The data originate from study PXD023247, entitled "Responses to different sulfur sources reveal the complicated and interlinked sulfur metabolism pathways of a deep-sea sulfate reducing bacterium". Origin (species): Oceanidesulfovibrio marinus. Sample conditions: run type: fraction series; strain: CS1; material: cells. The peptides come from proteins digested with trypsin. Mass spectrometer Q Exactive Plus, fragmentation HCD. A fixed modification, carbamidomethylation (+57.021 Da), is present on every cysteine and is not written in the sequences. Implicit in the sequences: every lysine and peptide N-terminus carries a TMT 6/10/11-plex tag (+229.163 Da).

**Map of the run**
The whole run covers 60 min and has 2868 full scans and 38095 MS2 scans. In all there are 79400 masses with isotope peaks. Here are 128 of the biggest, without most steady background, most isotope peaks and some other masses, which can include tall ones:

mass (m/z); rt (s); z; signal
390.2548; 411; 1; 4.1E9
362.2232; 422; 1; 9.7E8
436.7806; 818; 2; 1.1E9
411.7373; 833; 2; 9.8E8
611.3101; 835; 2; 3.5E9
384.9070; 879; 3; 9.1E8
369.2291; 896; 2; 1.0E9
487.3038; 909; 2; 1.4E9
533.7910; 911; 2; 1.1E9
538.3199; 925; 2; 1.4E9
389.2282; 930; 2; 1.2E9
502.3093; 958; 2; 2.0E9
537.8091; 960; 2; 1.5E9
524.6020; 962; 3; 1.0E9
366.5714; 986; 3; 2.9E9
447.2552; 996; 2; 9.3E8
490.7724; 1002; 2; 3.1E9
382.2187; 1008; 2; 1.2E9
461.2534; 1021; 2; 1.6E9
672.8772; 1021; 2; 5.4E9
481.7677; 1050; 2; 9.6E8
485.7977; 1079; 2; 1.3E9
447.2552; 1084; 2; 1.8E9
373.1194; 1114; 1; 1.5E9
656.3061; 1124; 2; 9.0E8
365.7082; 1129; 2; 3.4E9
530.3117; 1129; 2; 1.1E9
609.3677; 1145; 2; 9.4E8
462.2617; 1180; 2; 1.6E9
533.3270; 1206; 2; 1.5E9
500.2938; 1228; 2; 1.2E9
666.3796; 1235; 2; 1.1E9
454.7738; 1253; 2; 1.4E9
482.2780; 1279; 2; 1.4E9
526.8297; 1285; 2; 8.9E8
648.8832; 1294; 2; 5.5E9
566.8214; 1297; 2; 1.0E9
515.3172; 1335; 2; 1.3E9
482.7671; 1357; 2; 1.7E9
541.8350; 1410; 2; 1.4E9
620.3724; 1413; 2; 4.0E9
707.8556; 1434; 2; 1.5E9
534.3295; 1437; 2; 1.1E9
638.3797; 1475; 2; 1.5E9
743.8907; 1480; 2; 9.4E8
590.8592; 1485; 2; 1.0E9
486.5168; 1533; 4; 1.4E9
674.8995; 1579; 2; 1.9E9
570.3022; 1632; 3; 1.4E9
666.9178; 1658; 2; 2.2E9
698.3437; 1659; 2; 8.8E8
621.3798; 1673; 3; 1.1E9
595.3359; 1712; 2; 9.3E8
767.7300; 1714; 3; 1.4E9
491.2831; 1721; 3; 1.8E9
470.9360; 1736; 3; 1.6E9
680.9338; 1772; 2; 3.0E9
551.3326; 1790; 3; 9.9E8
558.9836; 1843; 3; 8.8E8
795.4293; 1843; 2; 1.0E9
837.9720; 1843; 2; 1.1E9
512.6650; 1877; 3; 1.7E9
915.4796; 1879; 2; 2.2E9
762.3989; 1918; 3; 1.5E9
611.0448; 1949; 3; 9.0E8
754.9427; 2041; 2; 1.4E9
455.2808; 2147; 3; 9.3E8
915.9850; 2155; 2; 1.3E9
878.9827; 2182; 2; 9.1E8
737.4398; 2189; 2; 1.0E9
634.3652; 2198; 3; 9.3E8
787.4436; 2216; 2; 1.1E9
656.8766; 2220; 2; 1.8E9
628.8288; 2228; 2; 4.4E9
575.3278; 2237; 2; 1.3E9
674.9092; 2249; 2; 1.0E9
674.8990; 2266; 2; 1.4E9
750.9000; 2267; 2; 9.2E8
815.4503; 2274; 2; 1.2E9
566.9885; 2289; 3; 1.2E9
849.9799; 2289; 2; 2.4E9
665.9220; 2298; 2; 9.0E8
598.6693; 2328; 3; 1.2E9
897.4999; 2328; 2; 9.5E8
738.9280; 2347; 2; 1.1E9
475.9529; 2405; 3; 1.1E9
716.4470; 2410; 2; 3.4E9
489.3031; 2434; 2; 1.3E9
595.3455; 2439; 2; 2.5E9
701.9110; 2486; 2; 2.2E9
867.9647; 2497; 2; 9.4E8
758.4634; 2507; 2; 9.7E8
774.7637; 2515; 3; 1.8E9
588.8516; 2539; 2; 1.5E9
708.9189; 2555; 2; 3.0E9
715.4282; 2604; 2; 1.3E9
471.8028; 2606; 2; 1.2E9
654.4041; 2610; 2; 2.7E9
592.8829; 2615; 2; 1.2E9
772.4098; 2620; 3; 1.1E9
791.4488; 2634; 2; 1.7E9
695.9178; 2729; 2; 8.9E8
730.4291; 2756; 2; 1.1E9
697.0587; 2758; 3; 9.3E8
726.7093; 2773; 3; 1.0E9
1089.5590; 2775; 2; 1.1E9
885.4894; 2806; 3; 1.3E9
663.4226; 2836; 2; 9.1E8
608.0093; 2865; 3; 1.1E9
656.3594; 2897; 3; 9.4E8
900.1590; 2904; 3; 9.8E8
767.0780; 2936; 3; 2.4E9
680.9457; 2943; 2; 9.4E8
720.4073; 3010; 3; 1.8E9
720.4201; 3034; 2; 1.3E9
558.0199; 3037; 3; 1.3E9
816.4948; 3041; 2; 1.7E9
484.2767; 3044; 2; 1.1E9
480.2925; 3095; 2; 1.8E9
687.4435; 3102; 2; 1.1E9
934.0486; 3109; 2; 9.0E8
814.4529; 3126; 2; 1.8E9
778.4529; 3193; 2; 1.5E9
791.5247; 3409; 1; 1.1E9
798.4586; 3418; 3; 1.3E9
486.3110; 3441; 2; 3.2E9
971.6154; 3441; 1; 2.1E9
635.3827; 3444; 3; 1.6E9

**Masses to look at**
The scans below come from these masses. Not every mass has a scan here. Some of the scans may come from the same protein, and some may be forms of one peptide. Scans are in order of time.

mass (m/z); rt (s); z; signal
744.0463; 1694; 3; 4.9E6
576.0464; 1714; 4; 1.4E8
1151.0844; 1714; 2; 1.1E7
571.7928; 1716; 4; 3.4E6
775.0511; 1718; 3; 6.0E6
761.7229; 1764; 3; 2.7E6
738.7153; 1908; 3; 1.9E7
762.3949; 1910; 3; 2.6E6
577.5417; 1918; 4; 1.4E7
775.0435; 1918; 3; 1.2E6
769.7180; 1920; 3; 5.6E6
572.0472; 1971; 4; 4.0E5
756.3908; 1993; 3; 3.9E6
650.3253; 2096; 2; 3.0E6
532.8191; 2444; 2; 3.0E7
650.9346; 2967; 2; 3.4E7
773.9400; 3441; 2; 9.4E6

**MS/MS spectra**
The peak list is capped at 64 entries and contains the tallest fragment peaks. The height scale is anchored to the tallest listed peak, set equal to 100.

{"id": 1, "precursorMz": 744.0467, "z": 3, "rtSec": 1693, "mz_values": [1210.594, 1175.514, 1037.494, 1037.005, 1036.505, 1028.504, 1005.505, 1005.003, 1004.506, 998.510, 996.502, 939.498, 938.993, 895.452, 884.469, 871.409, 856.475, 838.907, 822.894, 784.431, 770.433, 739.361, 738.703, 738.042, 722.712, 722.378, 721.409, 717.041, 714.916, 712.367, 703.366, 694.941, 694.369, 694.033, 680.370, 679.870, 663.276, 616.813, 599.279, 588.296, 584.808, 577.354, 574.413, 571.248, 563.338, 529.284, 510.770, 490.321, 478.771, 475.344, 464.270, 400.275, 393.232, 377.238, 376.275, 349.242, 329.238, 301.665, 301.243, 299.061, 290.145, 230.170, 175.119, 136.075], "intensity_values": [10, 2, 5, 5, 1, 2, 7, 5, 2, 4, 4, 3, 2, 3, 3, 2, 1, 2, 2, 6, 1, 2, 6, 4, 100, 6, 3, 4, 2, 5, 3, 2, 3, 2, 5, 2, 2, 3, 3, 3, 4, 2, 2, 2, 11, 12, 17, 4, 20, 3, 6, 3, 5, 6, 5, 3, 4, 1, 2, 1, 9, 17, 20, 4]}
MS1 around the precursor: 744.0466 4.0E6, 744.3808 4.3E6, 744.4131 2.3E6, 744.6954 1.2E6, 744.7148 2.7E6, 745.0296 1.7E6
Interpretation: FISSGYNPDKPM[+15.9949]EDR
Reliability: 0.98
Source protein: Dissimilatory-type sulfite reductase subunit beta (dsrB, A0A6P1ZKV4)
Peak assignments:
mz,ion
136.075,Y immonium
175.119,y1
230.170,tag ion
290.145,y2
349.242,a1
377.238,b1
478.771,y6-CH4SO(2+)
490.321,b2
510.770,y6(2+)
577.354,b3
584.808,y8-CH4SO(2+)
599.279,y5-CH4SO
616.813,y8(2+)
663.276,y5
721.409,b5
722.712,precursor-CH4SO(3+)
738.042,precursor-H2O(3+)
784.431,b10(2+)
856.475,a6
884.469,b6
998.510,b7
1028.504,b14(2+)
1210.594,b9

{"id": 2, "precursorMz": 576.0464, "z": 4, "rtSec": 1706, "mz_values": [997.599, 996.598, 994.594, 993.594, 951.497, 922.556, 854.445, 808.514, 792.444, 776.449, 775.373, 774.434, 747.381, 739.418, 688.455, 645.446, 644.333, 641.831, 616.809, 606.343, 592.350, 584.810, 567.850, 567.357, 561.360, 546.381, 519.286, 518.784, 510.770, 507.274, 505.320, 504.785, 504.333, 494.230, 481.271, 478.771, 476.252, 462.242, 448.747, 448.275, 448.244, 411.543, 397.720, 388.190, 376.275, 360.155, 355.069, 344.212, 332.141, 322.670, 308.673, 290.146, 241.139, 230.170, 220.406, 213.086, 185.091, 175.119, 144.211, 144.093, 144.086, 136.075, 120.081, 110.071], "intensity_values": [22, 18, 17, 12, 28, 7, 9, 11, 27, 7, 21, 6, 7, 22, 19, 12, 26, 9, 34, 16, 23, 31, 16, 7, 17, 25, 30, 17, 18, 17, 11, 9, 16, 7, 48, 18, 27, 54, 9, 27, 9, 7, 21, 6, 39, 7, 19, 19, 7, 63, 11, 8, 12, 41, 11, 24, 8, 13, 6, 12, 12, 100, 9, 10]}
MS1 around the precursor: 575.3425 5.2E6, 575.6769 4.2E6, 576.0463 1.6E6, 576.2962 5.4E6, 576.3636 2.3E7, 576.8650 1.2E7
Relative to scan 1, the neutral mass is about 71.04 Da heavier. Recurring here: that scan's y1, y2, y6(2+) and y8(2+). Moved by the same mass: that scan's b1 to 448.275 (b2 here), b2 to 561.360 (b3 here), b5 to 792.444 (b6 here).
Interpretation: AFISSGYNPDKPM[+15.9949]EDR
Reliability: 0.99
Source protein: Dissimilatory-type sulfite reductase subunit beta (dsrB, A0A6P1ZKV4)
Peak assignments:
mz,ion
120.081,F immonium
136.075,Y immonium
175.119,y1
230.170,tag ion
290.146,y2
332.141,y5(2+)
411.543,y8(3+)
448.275,b2
478.771,y6-CH4SO(2+)
510.770,y6(2+)
561.360,b3
584.810,y8-CH4SO(2+)
616.809,y8(2+)
774.434,b6-H2O
792.444,b6

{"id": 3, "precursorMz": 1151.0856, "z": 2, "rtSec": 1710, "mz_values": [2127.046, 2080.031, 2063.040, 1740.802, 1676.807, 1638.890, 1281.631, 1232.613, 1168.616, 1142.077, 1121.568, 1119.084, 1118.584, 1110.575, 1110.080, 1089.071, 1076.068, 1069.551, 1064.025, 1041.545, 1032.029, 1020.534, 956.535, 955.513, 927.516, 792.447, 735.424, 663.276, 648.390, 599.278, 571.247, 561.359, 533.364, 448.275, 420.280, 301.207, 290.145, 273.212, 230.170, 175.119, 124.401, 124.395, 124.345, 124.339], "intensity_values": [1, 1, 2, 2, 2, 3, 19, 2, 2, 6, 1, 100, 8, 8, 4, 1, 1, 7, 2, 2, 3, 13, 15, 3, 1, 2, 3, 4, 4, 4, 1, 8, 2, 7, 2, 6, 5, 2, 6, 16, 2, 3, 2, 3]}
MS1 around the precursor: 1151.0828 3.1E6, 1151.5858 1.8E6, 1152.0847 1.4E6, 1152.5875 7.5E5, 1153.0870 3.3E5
The same neutral mass as scan 2, at another charge and at about the same time. Recurring here: that scan's b2, b3, b6, y1 and y2.
Interpretation: AFISSGYNPDKPM[+15.9949]EDR
Reliability: 0.99
Source protein: Dissimilatory-type sulfite reductase subunit beta (dsrB, A0A6P1ZKV4)
Peak assignments:
mz,ion
175.119,y1
230.170,tag ion
273.212,a1
290.145,y2
301.207,b1
420.280,a2
448.275,b2
533.364,a3
561.359,b3
599.278,y5-CH4SO
648.390,b4
663.276,y5
735.424,b5
792.447,b6
927.516,a7
955.513,b7
956.535,y6-CH4SO
1020.534,y6
1064.025,b15(2+)
1069.551,b8
1119.084,precursor-CH4SO(2+)
1142.077,precursor-H2O(2+)
1168.616,y8-CH4SO
1232.613,y8
1281.631,b10
1638.890,b11
1676.807,y13-CH4SO
1740.802,y13
2063.040,b15-CH4SO
2127.046,b15

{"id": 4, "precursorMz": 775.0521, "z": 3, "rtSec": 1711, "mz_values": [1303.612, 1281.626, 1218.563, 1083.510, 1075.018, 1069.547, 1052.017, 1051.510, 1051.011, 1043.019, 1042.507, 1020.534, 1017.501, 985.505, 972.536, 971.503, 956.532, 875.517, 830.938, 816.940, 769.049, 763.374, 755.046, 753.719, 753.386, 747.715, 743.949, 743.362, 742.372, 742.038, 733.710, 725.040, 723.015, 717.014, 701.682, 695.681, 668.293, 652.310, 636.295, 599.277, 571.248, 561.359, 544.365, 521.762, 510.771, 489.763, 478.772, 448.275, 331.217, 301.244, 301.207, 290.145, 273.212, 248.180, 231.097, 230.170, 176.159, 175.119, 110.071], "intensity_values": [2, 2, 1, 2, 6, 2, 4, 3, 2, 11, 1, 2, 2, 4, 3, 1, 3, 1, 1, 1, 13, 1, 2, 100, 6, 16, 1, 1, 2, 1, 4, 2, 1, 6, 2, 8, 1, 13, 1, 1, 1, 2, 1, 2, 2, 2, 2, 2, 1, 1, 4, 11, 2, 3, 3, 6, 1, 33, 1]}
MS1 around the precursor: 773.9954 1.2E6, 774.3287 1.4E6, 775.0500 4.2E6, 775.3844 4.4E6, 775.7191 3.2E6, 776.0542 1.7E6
Relative to scan 3, this peptide measures about 21.98 Da heavier. Recurring here: that scan's b1, b2, b3, b8, y1, y2 and y6. Shifted by that mass, divided by the ion's charge: scan 3's b10 to 1303.612, b15(2+) to 1075.018.
Interpretation: AFISSGYNPDKPM[+15.9949]EDR with a sodium ion in place of a proton (+21.982 Da); the site is not settled
Reliability: 0.90
Source protein: Dissimilatory-type sulfite reductase subunit beta (dsrB, A0A6P1ZKV4)
Peak assignments:
mz,ion
175.119,y1
230.170,tag ion
273.212,a1
290.145,y2
301.207,b1
448.275,b2
478.772,y6-CH4SO(2+)
510.771,y6(2+)
561.359,b3
599.277,y5-CH4SO
753.719,precursor-CH4SO(3+)
769.049,precursor-H2O(3+)
830.938,b11(2+)
956.532,y6-CH4SO
1017.501,b14(2+)
1020.534,y6
1069.547,b8
1075.018,b15(2+)
1303.612,b10

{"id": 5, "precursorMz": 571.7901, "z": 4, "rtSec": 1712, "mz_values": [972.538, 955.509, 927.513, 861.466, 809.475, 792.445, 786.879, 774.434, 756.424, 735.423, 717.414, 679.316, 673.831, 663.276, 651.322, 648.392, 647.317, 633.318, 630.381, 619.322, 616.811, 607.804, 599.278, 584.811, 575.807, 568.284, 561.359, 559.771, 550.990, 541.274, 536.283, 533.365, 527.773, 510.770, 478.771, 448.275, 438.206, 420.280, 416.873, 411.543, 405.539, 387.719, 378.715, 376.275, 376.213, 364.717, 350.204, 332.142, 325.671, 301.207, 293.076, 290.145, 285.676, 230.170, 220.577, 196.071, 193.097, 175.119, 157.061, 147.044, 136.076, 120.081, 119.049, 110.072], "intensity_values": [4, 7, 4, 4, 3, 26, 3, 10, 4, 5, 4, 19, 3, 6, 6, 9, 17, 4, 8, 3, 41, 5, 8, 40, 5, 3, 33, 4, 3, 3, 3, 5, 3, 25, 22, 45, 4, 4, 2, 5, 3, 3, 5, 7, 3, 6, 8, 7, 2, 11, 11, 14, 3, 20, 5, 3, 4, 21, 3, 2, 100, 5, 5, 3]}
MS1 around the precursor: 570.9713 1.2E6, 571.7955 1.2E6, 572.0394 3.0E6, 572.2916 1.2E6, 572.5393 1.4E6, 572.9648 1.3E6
Against scan 2, the neutral mass is about 17.03 Da lighter. Recurring here: scan 2's b3, b6, y1, y2, y5(2+), y6(2+), y8(2+) and y8(3+).
Interpretation: AFISSGYN[-17.0265]PDKPM[+15.9949]EDR
Reliability: 0.75
Source protein: Dissimilatory-type sulfite reductase subunit beta (dsrB, A0A6P1ZKV4), if the peptide is right
Peak assignments:
mz,ion
120.081,F immonium
136.076,Y immonium
175.119,y1
230.170,tag ion
290.145,y2
301.207,b1
332.142,y5(2+)
411.543,y8(3+)
420.280,a2
448.275,b2
478.771,y6-CH4SO(2+)
510.770,y6(2+)
533.365,a3
536.283,y7-CH4SO(2+)
559.771,y7-NH3(2+)
561.359,b3
568.284,y7(2+)
584.811,y8-CH4SO(2+)
599.278,y5-CH4SO
607.804,y8-H2O(2+)
616.811,y8(2+)
630.381,b4-H2O
648.392,b4
663.276,y5
717.414,b5-H2O
735.423,b5
774.434,b6-H2O
792.445,b6
927.513,a7
955.509,b7

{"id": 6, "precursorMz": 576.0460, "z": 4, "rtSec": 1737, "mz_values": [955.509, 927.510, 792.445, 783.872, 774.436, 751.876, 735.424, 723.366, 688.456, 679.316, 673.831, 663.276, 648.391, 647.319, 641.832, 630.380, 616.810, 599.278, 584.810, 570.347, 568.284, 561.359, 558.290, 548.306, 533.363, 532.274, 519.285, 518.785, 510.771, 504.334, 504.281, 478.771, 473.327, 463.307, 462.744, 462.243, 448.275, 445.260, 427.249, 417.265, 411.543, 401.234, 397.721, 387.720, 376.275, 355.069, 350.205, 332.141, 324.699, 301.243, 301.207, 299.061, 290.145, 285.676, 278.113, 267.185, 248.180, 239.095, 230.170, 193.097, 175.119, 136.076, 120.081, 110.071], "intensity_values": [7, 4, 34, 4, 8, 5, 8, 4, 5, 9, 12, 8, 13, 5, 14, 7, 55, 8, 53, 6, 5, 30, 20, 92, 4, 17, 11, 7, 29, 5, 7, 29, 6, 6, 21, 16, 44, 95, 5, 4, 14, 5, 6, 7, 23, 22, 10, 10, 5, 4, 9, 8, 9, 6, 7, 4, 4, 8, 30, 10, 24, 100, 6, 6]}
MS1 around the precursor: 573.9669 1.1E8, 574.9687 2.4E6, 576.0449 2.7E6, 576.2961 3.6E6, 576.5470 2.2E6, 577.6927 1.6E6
The same precursor as scan 2. Recurring here: scan 2's b3, b6, y1, y2, y5(2+), y6(2+), y8(2+) and y8(3+).
Interpretation: AFISSGYNPDKPM[+15.9949]EDR
Reliability: 0.99
Source protein: Dissimilatory-type sulfite reductase subunit beta (dsrB, A0A6P1ZKV4)
Peak assignments:
mz,ion
120.081,F immonium
136.076,Y immonium
175.119,y1
230.170,tag ion
278.113,internal-YN
290.145,y2
301.207,b1
332.141,y5(2+)
411.543,y8(3+)
448.275,b2
478.771,y6-CH4SO(2+)
510.771,y6(2+)
533.363,a3
561.359,b3
568.284,y7(2+)
570.347,internal-PDK
584.810,y8-CH4SO(2+)
599.278,y5-CH4SO
616.810,y8(2+)
630.380,b4-H2O
641.832,y9-CH4SO(2+)
648.391,b4
663.276,y5
673.831,y9(2+)
735.424,b5
751.876,y11-CH4SO(2+)
774.436,b6-H2O
783.872,y11(2+)
792.445,b6
927.510,a7
955.509,b7

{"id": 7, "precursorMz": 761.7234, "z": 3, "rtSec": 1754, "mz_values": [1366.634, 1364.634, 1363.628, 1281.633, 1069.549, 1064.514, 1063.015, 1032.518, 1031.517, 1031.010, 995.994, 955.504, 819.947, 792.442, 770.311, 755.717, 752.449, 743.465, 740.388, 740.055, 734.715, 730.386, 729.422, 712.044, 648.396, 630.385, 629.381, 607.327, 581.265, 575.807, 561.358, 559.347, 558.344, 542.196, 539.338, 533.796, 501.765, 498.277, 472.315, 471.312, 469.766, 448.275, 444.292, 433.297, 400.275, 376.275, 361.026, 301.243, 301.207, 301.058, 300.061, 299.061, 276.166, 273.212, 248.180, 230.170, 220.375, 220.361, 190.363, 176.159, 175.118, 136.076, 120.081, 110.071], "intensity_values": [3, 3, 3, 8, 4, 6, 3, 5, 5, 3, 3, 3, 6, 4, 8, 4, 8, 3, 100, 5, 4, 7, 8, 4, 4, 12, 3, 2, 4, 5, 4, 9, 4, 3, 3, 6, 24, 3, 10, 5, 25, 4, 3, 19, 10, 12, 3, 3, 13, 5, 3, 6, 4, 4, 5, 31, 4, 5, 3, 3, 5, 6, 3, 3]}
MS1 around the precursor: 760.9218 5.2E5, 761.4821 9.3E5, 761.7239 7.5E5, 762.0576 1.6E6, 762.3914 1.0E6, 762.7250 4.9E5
Interpretation: AFISSGYNPDKPM[+15.9949]ED[-18.0106]R
Reliability: 0.50
Lower-ranked matches: AFISSGYNPDKPM[+15.9949]E[-18.0106]DR, probability 0.40
These differ only in where the modification sits.
Source protein: Dissimilatory-type sulfite reductase subunit beta (dsrB, A0A6P1ZKV4)
Peak assignments for the leading candidate:
mz,ion
120.081,F immonium
136.076,Y immonium
175.118,y1
230.170,tag ion
273.212,a1
301.207,b1
448.275,b2
469.766,y6-CH4SO(2+)
501.765,y6(2+)
561.358,b3
581.265,y5-CH4SO
630.385,b4-H2O
648.396,b4
740.388,precursor-CH4SO(3+)
755.717,precursor-H2O(3+)
792.442,b6
819.947,b11(2+)
955.504,b7
1069.549,b8
1281.633,b10

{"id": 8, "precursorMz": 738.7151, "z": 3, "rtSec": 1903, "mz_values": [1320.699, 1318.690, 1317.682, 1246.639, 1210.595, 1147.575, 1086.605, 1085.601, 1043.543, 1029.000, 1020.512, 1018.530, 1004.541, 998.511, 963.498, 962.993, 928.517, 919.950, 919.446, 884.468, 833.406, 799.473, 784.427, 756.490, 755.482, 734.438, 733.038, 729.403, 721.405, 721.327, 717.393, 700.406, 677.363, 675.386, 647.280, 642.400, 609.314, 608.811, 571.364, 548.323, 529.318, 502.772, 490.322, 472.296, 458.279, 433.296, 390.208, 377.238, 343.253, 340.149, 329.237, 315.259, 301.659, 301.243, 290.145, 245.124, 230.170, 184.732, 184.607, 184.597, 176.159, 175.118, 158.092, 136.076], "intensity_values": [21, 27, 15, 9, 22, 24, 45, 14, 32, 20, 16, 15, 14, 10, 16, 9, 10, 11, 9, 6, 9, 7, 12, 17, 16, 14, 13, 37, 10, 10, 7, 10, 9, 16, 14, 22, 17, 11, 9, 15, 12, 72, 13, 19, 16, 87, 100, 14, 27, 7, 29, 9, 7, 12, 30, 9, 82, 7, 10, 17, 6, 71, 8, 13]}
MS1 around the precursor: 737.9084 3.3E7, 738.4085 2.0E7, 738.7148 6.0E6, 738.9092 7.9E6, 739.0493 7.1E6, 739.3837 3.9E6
Compared with scan 1, this peptide measures about 15.99 Da lighter. Shared peaks include scan 1's b2, b5, b6, b7, b9, b10(2+), y1 and y2. Moved by the same mass, divided by the ion's charge: that scan's b14(2+) to 1020.512, y5 to 647.280, y6(2+) to 502.772, y8(2+) to 608.811.
Interpretation: FISSGYNPDKPMEDR
Reliability: 0.99
Source protein: Dissimilatory-type sulfite reductase subunit beta (dsrB, A0A6P1ZKV4)
Peak assignments:
mz,ion
136.076,Y immonium
158.092,y1-NH3
175.118,y1
230.170,tag ion
290.145,y2
377.238,b1
490.322,b2
502.772,y6(2+)
608.811,y8(2+)
609.314,y8(2+) M+1
647.280,y5
721.405,b5
733.038,precursor-NH3(3+)
784.427,b10(2+)
884.468,b6
919.446,y14(2+)
919.950,y14(2+) M+1
962.993,b13(2+)
963.498,b13(2+) M+1
998.511,b7
1004.541,y6
1020.512,b14(2+)
1210.595,b9

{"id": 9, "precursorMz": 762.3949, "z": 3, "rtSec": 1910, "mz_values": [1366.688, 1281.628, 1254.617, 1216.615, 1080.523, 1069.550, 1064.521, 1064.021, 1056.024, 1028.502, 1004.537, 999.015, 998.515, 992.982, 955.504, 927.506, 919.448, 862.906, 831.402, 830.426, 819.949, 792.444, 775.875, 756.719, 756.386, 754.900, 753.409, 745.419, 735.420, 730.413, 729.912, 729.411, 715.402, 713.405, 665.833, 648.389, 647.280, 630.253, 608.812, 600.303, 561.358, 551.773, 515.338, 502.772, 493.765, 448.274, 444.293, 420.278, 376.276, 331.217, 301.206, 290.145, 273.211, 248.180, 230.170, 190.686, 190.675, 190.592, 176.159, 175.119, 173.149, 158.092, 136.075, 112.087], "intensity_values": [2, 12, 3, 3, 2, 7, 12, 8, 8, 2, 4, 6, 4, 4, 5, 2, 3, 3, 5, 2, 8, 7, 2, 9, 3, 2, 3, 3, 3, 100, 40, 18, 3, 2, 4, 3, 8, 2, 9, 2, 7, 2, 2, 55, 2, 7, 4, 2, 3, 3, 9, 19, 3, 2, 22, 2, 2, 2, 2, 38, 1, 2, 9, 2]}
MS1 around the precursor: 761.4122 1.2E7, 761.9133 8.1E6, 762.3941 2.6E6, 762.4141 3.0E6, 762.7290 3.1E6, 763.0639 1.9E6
Compared with scan 6, this peptide measures about 15.99 Da lighter. Shared peaks include scan 6's b2, b3, b4, b5, b6, b7, y1 and y2. Moved by the same mass, divided by the ion's charge: that scan's y5 to 647.280, y6(2+) to 502.772, y8(2+) to 608.812, y9(2+) to 665.833, y11(2+) to 775.875.
Interpretation: AFISSGYNPDKPMEDR
Reliability: 0.99
Source protein: Dissimilatory-type sulfite reductase subunit beta (dsrB, A0A6P1ZKV4)
Peak assignments:
mz,ion
112.087,R-NH3 immonium
136.075,Y immonium
158.092,y1-NH3
175.119,y1
230.170,tag ion
273.211,a1
290.145,y2
301.206,b1
420.278,a2
448.274,b2
493.765,y6-H2O(2+)
502.772,y6(2+)
551.773,y7-NH3(2+)
561.358,b3
600.303,y8-NH3(2+)
608.812,y8(2+)
630.253,y5-NH3
647.280,y5
648.389,b4
665.833,y9(2+)
715.402,internal-KPME
735.420,b5
756.386,precursor-H2O(3+)
756.719,precursor-NH3(3+)
775.875,y11(2+)
792.444,b6
819.949,b11(2+)
862.906,y13(2+)
919.448,y14(2+)
927.506,a7
955.504,b7
992.982,y15(2+)
998.515,b14(2+)
999.015,b14(2+) M+1
1004.537,y6
1056.024,b15(2+)
1069.550,b8
1216.615,y8
1281.628,b10

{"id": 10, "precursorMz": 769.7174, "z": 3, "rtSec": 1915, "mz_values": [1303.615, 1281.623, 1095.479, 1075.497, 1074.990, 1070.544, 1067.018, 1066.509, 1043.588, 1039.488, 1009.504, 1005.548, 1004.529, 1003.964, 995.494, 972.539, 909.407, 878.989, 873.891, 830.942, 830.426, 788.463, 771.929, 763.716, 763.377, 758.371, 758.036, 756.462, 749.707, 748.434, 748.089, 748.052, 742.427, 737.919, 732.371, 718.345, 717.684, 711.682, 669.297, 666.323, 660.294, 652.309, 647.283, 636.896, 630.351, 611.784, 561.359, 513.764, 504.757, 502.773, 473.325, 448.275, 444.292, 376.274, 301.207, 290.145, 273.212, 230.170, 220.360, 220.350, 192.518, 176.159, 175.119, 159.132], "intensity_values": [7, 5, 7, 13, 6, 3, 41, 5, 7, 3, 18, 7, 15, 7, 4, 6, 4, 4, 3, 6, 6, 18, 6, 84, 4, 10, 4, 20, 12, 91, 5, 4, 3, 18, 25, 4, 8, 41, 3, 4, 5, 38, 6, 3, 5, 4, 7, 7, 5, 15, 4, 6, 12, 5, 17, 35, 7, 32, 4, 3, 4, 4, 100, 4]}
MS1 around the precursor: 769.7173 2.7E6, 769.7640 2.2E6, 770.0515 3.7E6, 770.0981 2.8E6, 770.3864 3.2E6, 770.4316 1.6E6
Relative to scan 4, this peptide measures about 16.00 Da lighter. The peaks in common include that scan's b1, b2, b3, b10, b11(2+), y1 and y2. Shifted by that mass, divided by the ion's charge: scan 4's b14(2+) to 1009.504, b15(2+) to 1067.018, y6(2+) to 502.773.
Interpretation: AFISSGYNPDKPMEDR with a sodium ion in place of a proton (+21.982 Da) (unlocalised)
Reliability: 0.90
Source protein: Dissimilatory-type sulfite reductase subunit beta (dsrB, A0A6P1ZKV4)
Peak assignments:
mz,ion
175.119,y1
230.170,tag ion
273.212,a1
290.145,y2
301.207,b1
448.275,b2
502.773,y6(2+)
561.359,b3
647.283,y5
763.716,precursor-H2O(3+)
830.942,b11(2+)
873.891,y13(2+)
1009.504,b14(2+)
1067.018,b15(2+)
1303.615,b10

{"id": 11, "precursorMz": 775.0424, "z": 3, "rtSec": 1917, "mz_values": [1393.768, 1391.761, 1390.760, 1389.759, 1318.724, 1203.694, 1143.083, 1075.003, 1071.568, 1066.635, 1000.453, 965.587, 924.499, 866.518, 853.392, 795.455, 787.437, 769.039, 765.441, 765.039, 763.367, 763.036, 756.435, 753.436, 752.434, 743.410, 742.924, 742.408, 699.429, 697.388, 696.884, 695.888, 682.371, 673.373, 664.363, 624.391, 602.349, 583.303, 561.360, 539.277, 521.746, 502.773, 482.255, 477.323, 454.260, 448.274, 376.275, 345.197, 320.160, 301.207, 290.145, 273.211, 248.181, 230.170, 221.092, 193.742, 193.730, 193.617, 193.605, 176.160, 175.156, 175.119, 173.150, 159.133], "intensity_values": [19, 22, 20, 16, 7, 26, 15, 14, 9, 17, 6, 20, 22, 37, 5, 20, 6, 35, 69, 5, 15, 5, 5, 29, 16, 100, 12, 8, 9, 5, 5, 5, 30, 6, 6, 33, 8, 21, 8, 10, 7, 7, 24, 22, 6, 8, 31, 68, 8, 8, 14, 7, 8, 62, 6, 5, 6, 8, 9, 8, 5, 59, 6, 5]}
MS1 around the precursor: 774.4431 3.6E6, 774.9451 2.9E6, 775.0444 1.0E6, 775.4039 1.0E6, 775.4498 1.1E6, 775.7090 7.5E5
Interpretation: AFISSGYNPDKPMEDR with a calcium ion in place of two protons (+37.947 Da); the site is not settled
Reliability: 0.40
Source protein: Dissimilatory-type sulfite reductase subunit beta (dsrB, A0A6P1ZKV4), if the peptide is right
Peak assignments:
mz,ion
175.119,y1
230.170,tag ion
273.211,a1
290.145,y2
301.207,b1
448.274,b2
502.773,y6(2+)
561.360,b3
769.039,precursor-H2O(3+)
1075.003,b15(2+)

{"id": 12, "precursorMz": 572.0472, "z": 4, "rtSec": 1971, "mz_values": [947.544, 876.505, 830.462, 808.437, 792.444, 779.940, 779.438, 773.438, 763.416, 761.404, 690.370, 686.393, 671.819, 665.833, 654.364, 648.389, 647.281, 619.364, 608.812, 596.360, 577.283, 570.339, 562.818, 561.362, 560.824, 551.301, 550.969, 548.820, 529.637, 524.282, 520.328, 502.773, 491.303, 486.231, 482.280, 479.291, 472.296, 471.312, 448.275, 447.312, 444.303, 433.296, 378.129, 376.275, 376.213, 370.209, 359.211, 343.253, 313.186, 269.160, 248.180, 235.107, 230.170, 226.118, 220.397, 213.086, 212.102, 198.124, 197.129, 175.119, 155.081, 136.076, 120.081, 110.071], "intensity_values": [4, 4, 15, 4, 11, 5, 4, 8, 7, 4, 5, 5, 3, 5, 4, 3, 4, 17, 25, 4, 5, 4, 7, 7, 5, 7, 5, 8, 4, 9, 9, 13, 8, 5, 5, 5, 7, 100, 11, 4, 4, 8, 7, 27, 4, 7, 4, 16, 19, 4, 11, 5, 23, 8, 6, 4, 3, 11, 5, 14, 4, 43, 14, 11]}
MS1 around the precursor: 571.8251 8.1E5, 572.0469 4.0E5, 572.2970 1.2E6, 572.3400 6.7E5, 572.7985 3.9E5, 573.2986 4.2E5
The same neutral mass as scan 9, in a different charge state. Shared peaks include scan 9's b3, b4, b6, y1, y5, y6(2+), y8(2+) and y9(2+).
Interpretation: AFISSGYNPDKPMEDR
Reliability: 0.99
Source protein: Dissimilatory-type sulfite reductase subunit beta (dsrB, A0A6P1ZKV4)
Peak assignments:
mz,ion
120.081,F immonium
136.076,Y immonium
175.119,y1
230.170,tag ion
448.275,b2
502.773,y6(2+)
561.362,b3
608.812,y8(2+)
647.281,y5
648.389,b4
665.833,y9(2+)
792.444,b6

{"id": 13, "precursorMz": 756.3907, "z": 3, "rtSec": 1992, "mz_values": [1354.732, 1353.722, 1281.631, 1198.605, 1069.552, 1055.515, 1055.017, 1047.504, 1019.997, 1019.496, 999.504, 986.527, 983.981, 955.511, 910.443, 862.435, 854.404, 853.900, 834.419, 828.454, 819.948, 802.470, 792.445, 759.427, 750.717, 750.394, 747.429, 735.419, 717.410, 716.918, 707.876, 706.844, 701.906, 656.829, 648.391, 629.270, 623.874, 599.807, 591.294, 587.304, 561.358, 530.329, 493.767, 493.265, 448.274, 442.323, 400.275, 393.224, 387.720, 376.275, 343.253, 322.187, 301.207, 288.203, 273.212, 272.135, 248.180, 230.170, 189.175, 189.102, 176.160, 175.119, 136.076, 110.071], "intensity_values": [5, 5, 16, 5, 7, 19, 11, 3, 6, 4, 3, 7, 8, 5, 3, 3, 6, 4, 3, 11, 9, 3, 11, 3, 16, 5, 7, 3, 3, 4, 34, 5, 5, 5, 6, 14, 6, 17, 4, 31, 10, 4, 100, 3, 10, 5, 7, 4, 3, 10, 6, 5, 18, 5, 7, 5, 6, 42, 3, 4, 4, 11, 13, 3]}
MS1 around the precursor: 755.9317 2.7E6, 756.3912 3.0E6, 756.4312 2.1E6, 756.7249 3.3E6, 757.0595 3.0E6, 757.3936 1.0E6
Against scan 12, this peptide measures about 18.01 Da lighter. The peaks in common include scan 12's b2, b3, b4, b6 and y1. Moved by the same mass, divided by the ion's charge: scan 12's y5 to 629.270, y6(2+) to 493.767, y8(2+) to 599.807, y9(2+) to 656.829.
Interpretation: AFISSGYNPDKPMED[-18.0106]R
Reliability: 0.85
Lower-ranked matches: AFISSGYNPDKPME[-18.0106]DR, probability 0.05
These differ only in where the modification sits.
Source protein: Dissimilatory-type sulfite reductase subunit beta (dsrB, A0A6P1ZKV4)
Peak assignments for the leading candidate:
mz,ion
136.076,Y immonium
175.119,y1
230.170,tag ion
272.135,y2
273.212,a1
301.207,b1
448.274,b2
493.767,y6(2+)
561.358,b3
591.294,y8-NH3(2+)
599.807,y8(2+)
629.270,y5
648.391,b4
656.829,y9(2+)
717.410,b5-H2O
735.419,b5
750.717,precursor-NH3(3+)
792.445,b6
819.948,b11(2+)
853.900,y13(2+)
854.404,y13(2+) M+1
910.443,y14(2+)
955.511,b7
983.981,y15(2+)
986.527,y6
1069.552,b8
1198.605,y8
1281.631,b10

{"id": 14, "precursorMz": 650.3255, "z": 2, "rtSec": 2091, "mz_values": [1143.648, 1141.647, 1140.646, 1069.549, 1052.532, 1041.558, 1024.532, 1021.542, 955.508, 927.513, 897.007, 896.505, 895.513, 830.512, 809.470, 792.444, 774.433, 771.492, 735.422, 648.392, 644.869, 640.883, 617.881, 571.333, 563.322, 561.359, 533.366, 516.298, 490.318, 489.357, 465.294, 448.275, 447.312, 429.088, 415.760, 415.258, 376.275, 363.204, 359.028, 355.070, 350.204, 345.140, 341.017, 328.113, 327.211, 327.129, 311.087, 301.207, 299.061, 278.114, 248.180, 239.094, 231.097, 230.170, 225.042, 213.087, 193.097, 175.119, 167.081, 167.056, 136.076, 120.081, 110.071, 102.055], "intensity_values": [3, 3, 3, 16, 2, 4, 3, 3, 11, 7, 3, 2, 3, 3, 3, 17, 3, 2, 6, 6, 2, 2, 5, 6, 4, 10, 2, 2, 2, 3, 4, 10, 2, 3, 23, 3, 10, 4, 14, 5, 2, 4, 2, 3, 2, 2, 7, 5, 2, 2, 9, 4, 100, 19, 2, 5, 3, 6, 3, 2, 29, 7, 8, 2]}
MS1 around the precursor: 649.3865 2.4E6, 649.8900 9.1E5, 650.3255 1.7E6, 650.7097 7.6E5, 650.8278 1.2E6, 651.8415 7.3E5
Compared with scan 12, the neutral mass is about 985.52 Da lighter. Shared peaks include that scan's b2, b3, b4 and b6.
Interpretation: AFISSGYNPD
Reliability: 0.99
Source protein: Dissimilatory-type sulfite reductase subunit beta (dsrB, A0A6P1ZKV4)
Peak assignments:
mz,ion
120.081,F immonium
136.076,Y immonium
213.087,y2-H2O
230.170,tag ion
231.097,y2
278.114,internal-YN
301.207,b1
327.129,y3-H2O
328.113,y3-NH3
345.140,y3
448.275,b2
533.366,a3
561.359,b3
648.392,b4
735.422,b5
774.433,b6-H2O
792.444,b6
927.513,a7
955.508,b7
1041.558,a8
1052.532,b8-NH3
1069.549,b8

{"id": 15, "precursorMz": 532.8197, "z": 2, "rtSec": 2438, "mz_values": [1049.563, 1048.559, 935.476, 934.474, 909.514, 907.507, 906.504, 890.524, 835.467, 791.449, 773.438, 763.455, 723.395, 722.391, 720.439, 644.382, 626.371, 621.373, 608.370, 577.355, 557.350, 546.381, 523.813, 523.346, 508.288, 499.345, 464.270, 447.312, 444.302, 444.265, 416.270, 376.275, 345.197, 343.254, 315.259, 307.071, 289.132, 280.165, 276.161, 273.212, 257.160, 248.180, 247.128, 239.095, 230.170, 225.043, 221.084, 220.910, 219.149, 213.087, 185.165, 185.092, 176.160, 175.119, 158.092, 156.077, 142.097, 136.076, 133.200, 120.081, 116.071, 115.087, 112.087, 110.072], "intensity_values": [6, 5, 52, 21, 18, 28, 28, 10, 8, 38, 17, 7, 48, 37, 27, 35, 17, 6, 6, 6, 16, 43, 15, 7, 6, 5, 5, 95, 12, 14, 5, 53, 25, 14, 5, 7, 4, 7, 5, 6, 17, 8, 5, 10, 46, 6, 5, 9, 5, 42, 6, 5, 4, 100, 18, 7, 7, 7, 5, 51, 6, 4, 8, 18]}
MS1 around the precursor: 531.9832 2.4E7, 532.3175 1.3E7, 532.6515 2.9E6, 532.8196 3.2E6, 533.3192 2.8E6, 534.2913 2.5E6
Interpretation: DVLSFVR
Reliability: 0.99
Source protein: DNA 3'-5' helicase (DQK91_10835, A0A6P1ZFX8)
Peak assignments:
mz,ion
112.087,R-NH3 immonium
120.081,F immonium
158.092,y1-NH3
175.119,y1
230.170,tag ion
257.160,y2-NH3
345.197,b1
416.270,a2
444.265,b2
508.288,y4
523.813,precursor-H2O(2+)
557.350,b3
621.373,y5
626.371,b4-H2O
644.382,b4
720.439,y6
763.455,a5
773.438,b5-H2O
791.449,b5
890.524,b6

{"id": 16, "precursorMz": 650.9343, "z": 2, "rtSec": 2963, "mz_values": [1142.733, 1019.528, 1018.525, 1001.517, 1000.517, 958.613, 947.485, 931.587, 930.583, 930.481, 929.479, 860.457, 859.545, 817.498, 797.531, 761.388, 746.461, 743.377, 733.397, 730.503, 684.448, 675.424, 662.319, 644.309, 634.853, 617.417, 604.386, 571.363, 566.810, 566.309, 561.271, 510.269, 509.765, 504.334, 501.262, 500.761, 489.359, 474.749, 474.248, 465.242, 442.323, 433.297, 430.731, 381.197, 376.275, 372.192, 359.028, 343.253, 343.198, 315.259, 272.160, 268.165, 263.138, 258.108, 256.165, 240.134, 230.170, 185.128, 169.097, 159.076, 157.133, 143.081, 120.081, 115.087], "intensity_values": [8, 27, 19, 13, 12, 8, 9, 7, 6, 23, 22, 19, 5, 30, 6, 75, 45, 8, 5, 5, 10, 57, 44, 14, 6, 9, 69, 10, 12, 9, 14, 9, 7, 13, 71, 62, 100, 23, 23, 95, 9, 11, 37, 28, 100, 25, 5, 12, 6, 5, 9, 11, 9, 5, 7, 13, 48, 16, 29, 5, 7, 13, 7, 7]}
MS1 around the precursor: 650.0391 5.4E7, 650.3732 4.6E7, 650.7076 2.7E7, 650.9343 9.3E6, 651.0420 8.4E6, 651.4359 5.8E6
Interpretation: LVELIAGK
Reliability: 0.90
Source protein: DNA 3'-5' helicase (DQK91_10835, A0A6P1ZFX8)
Peak assignments:
mz,ion
230.170,tag ion
315.259,a1
343.253,b1
376.275,y1
433.297,y2
442.323,b2
504.334,y3
571.363,b3
617.417,y4
684.448,b4
730.503,y5
797.531,b5
859.545,y6
958.613,y7

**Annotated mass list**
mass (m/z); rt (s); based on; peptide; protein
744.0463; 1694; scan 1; FISSGYNPDKPM[+15.9949]EDR; dsrB
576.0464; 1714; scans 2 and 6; AFISSGYNPDKPM[+15.9949]EDR; dsrB
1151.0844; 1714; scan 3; AFISSGYNPDKPM[+15.9949]EDR; dsrB
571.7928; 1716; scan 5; AFISSGYN[-17.0265]PDKPM[+15.9949]EDR (uncertain); dsrB, if the peptide is right
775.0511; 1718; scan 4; AFISSGYNPDKPM[+15.9949]EDR, carrying a sodium ion in place of a proton (+21.982 Da) at an undetermined site; dsrB
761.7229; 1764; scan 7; AFISSGYNPDKPM[+15.9949]ED[-18.0106]R (site uncertain); dsrB
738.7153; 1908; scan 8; FISSGYNPDKPMEDR; dsrB
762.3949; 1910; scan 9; AFISSGYNPDKPMEDR; dsrB
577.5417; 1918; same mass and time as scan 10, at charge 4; AFISSGYNPDKPMEDR plus a sodium ion in place of a proton (+21.982 Da), site not determined; dsrB
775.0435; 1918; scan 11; AFISSGYNPDKPMEDR with a calcium ion in place of two protons (+37.947 Da); the site is not settled (only a guess); dsrB, if the peptide is right
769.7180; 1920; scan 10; AFISSGYNPDKPMEDR plus a sodium ion in place of a proton (+21.982 Da), site not determined; dsrB
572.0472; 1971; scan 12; AFISSGYNPDKPMEDR; dsrB
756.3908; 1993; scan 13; AFISSGYNPDKPMED[-18.0106]R (site uncertain); dsrB
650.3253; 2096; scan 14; AFISSGYNPD; dsrB
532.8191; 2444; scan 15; DVLSFVR; DNA 3'-5' helicase (A0A6P1ZFX8)
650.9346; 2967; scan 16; LVELIAGK; DNA 3'-5' helicase (A0A6P1ZFX8)
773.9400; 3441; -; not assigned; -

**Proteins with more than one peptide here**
- Scans 1, 2, 3, 4, 6, 7, 8, 9, 10, 12, 13 and 14: 3 peptides of Dissimilatory-type sulfite reductase subunit beta (dsrB, A0A6P1ZKV4). These scans cover residues 2-17 of its 386 residues. Scans 5 and 11 may belong here too.
- Scans 15 and 16: 2 peptides of DNA 3'-5' helicase (DQK91_10835, A0A6P1ZFX8). These scans cover residues 238-245 and 395-401 of its 726 residues.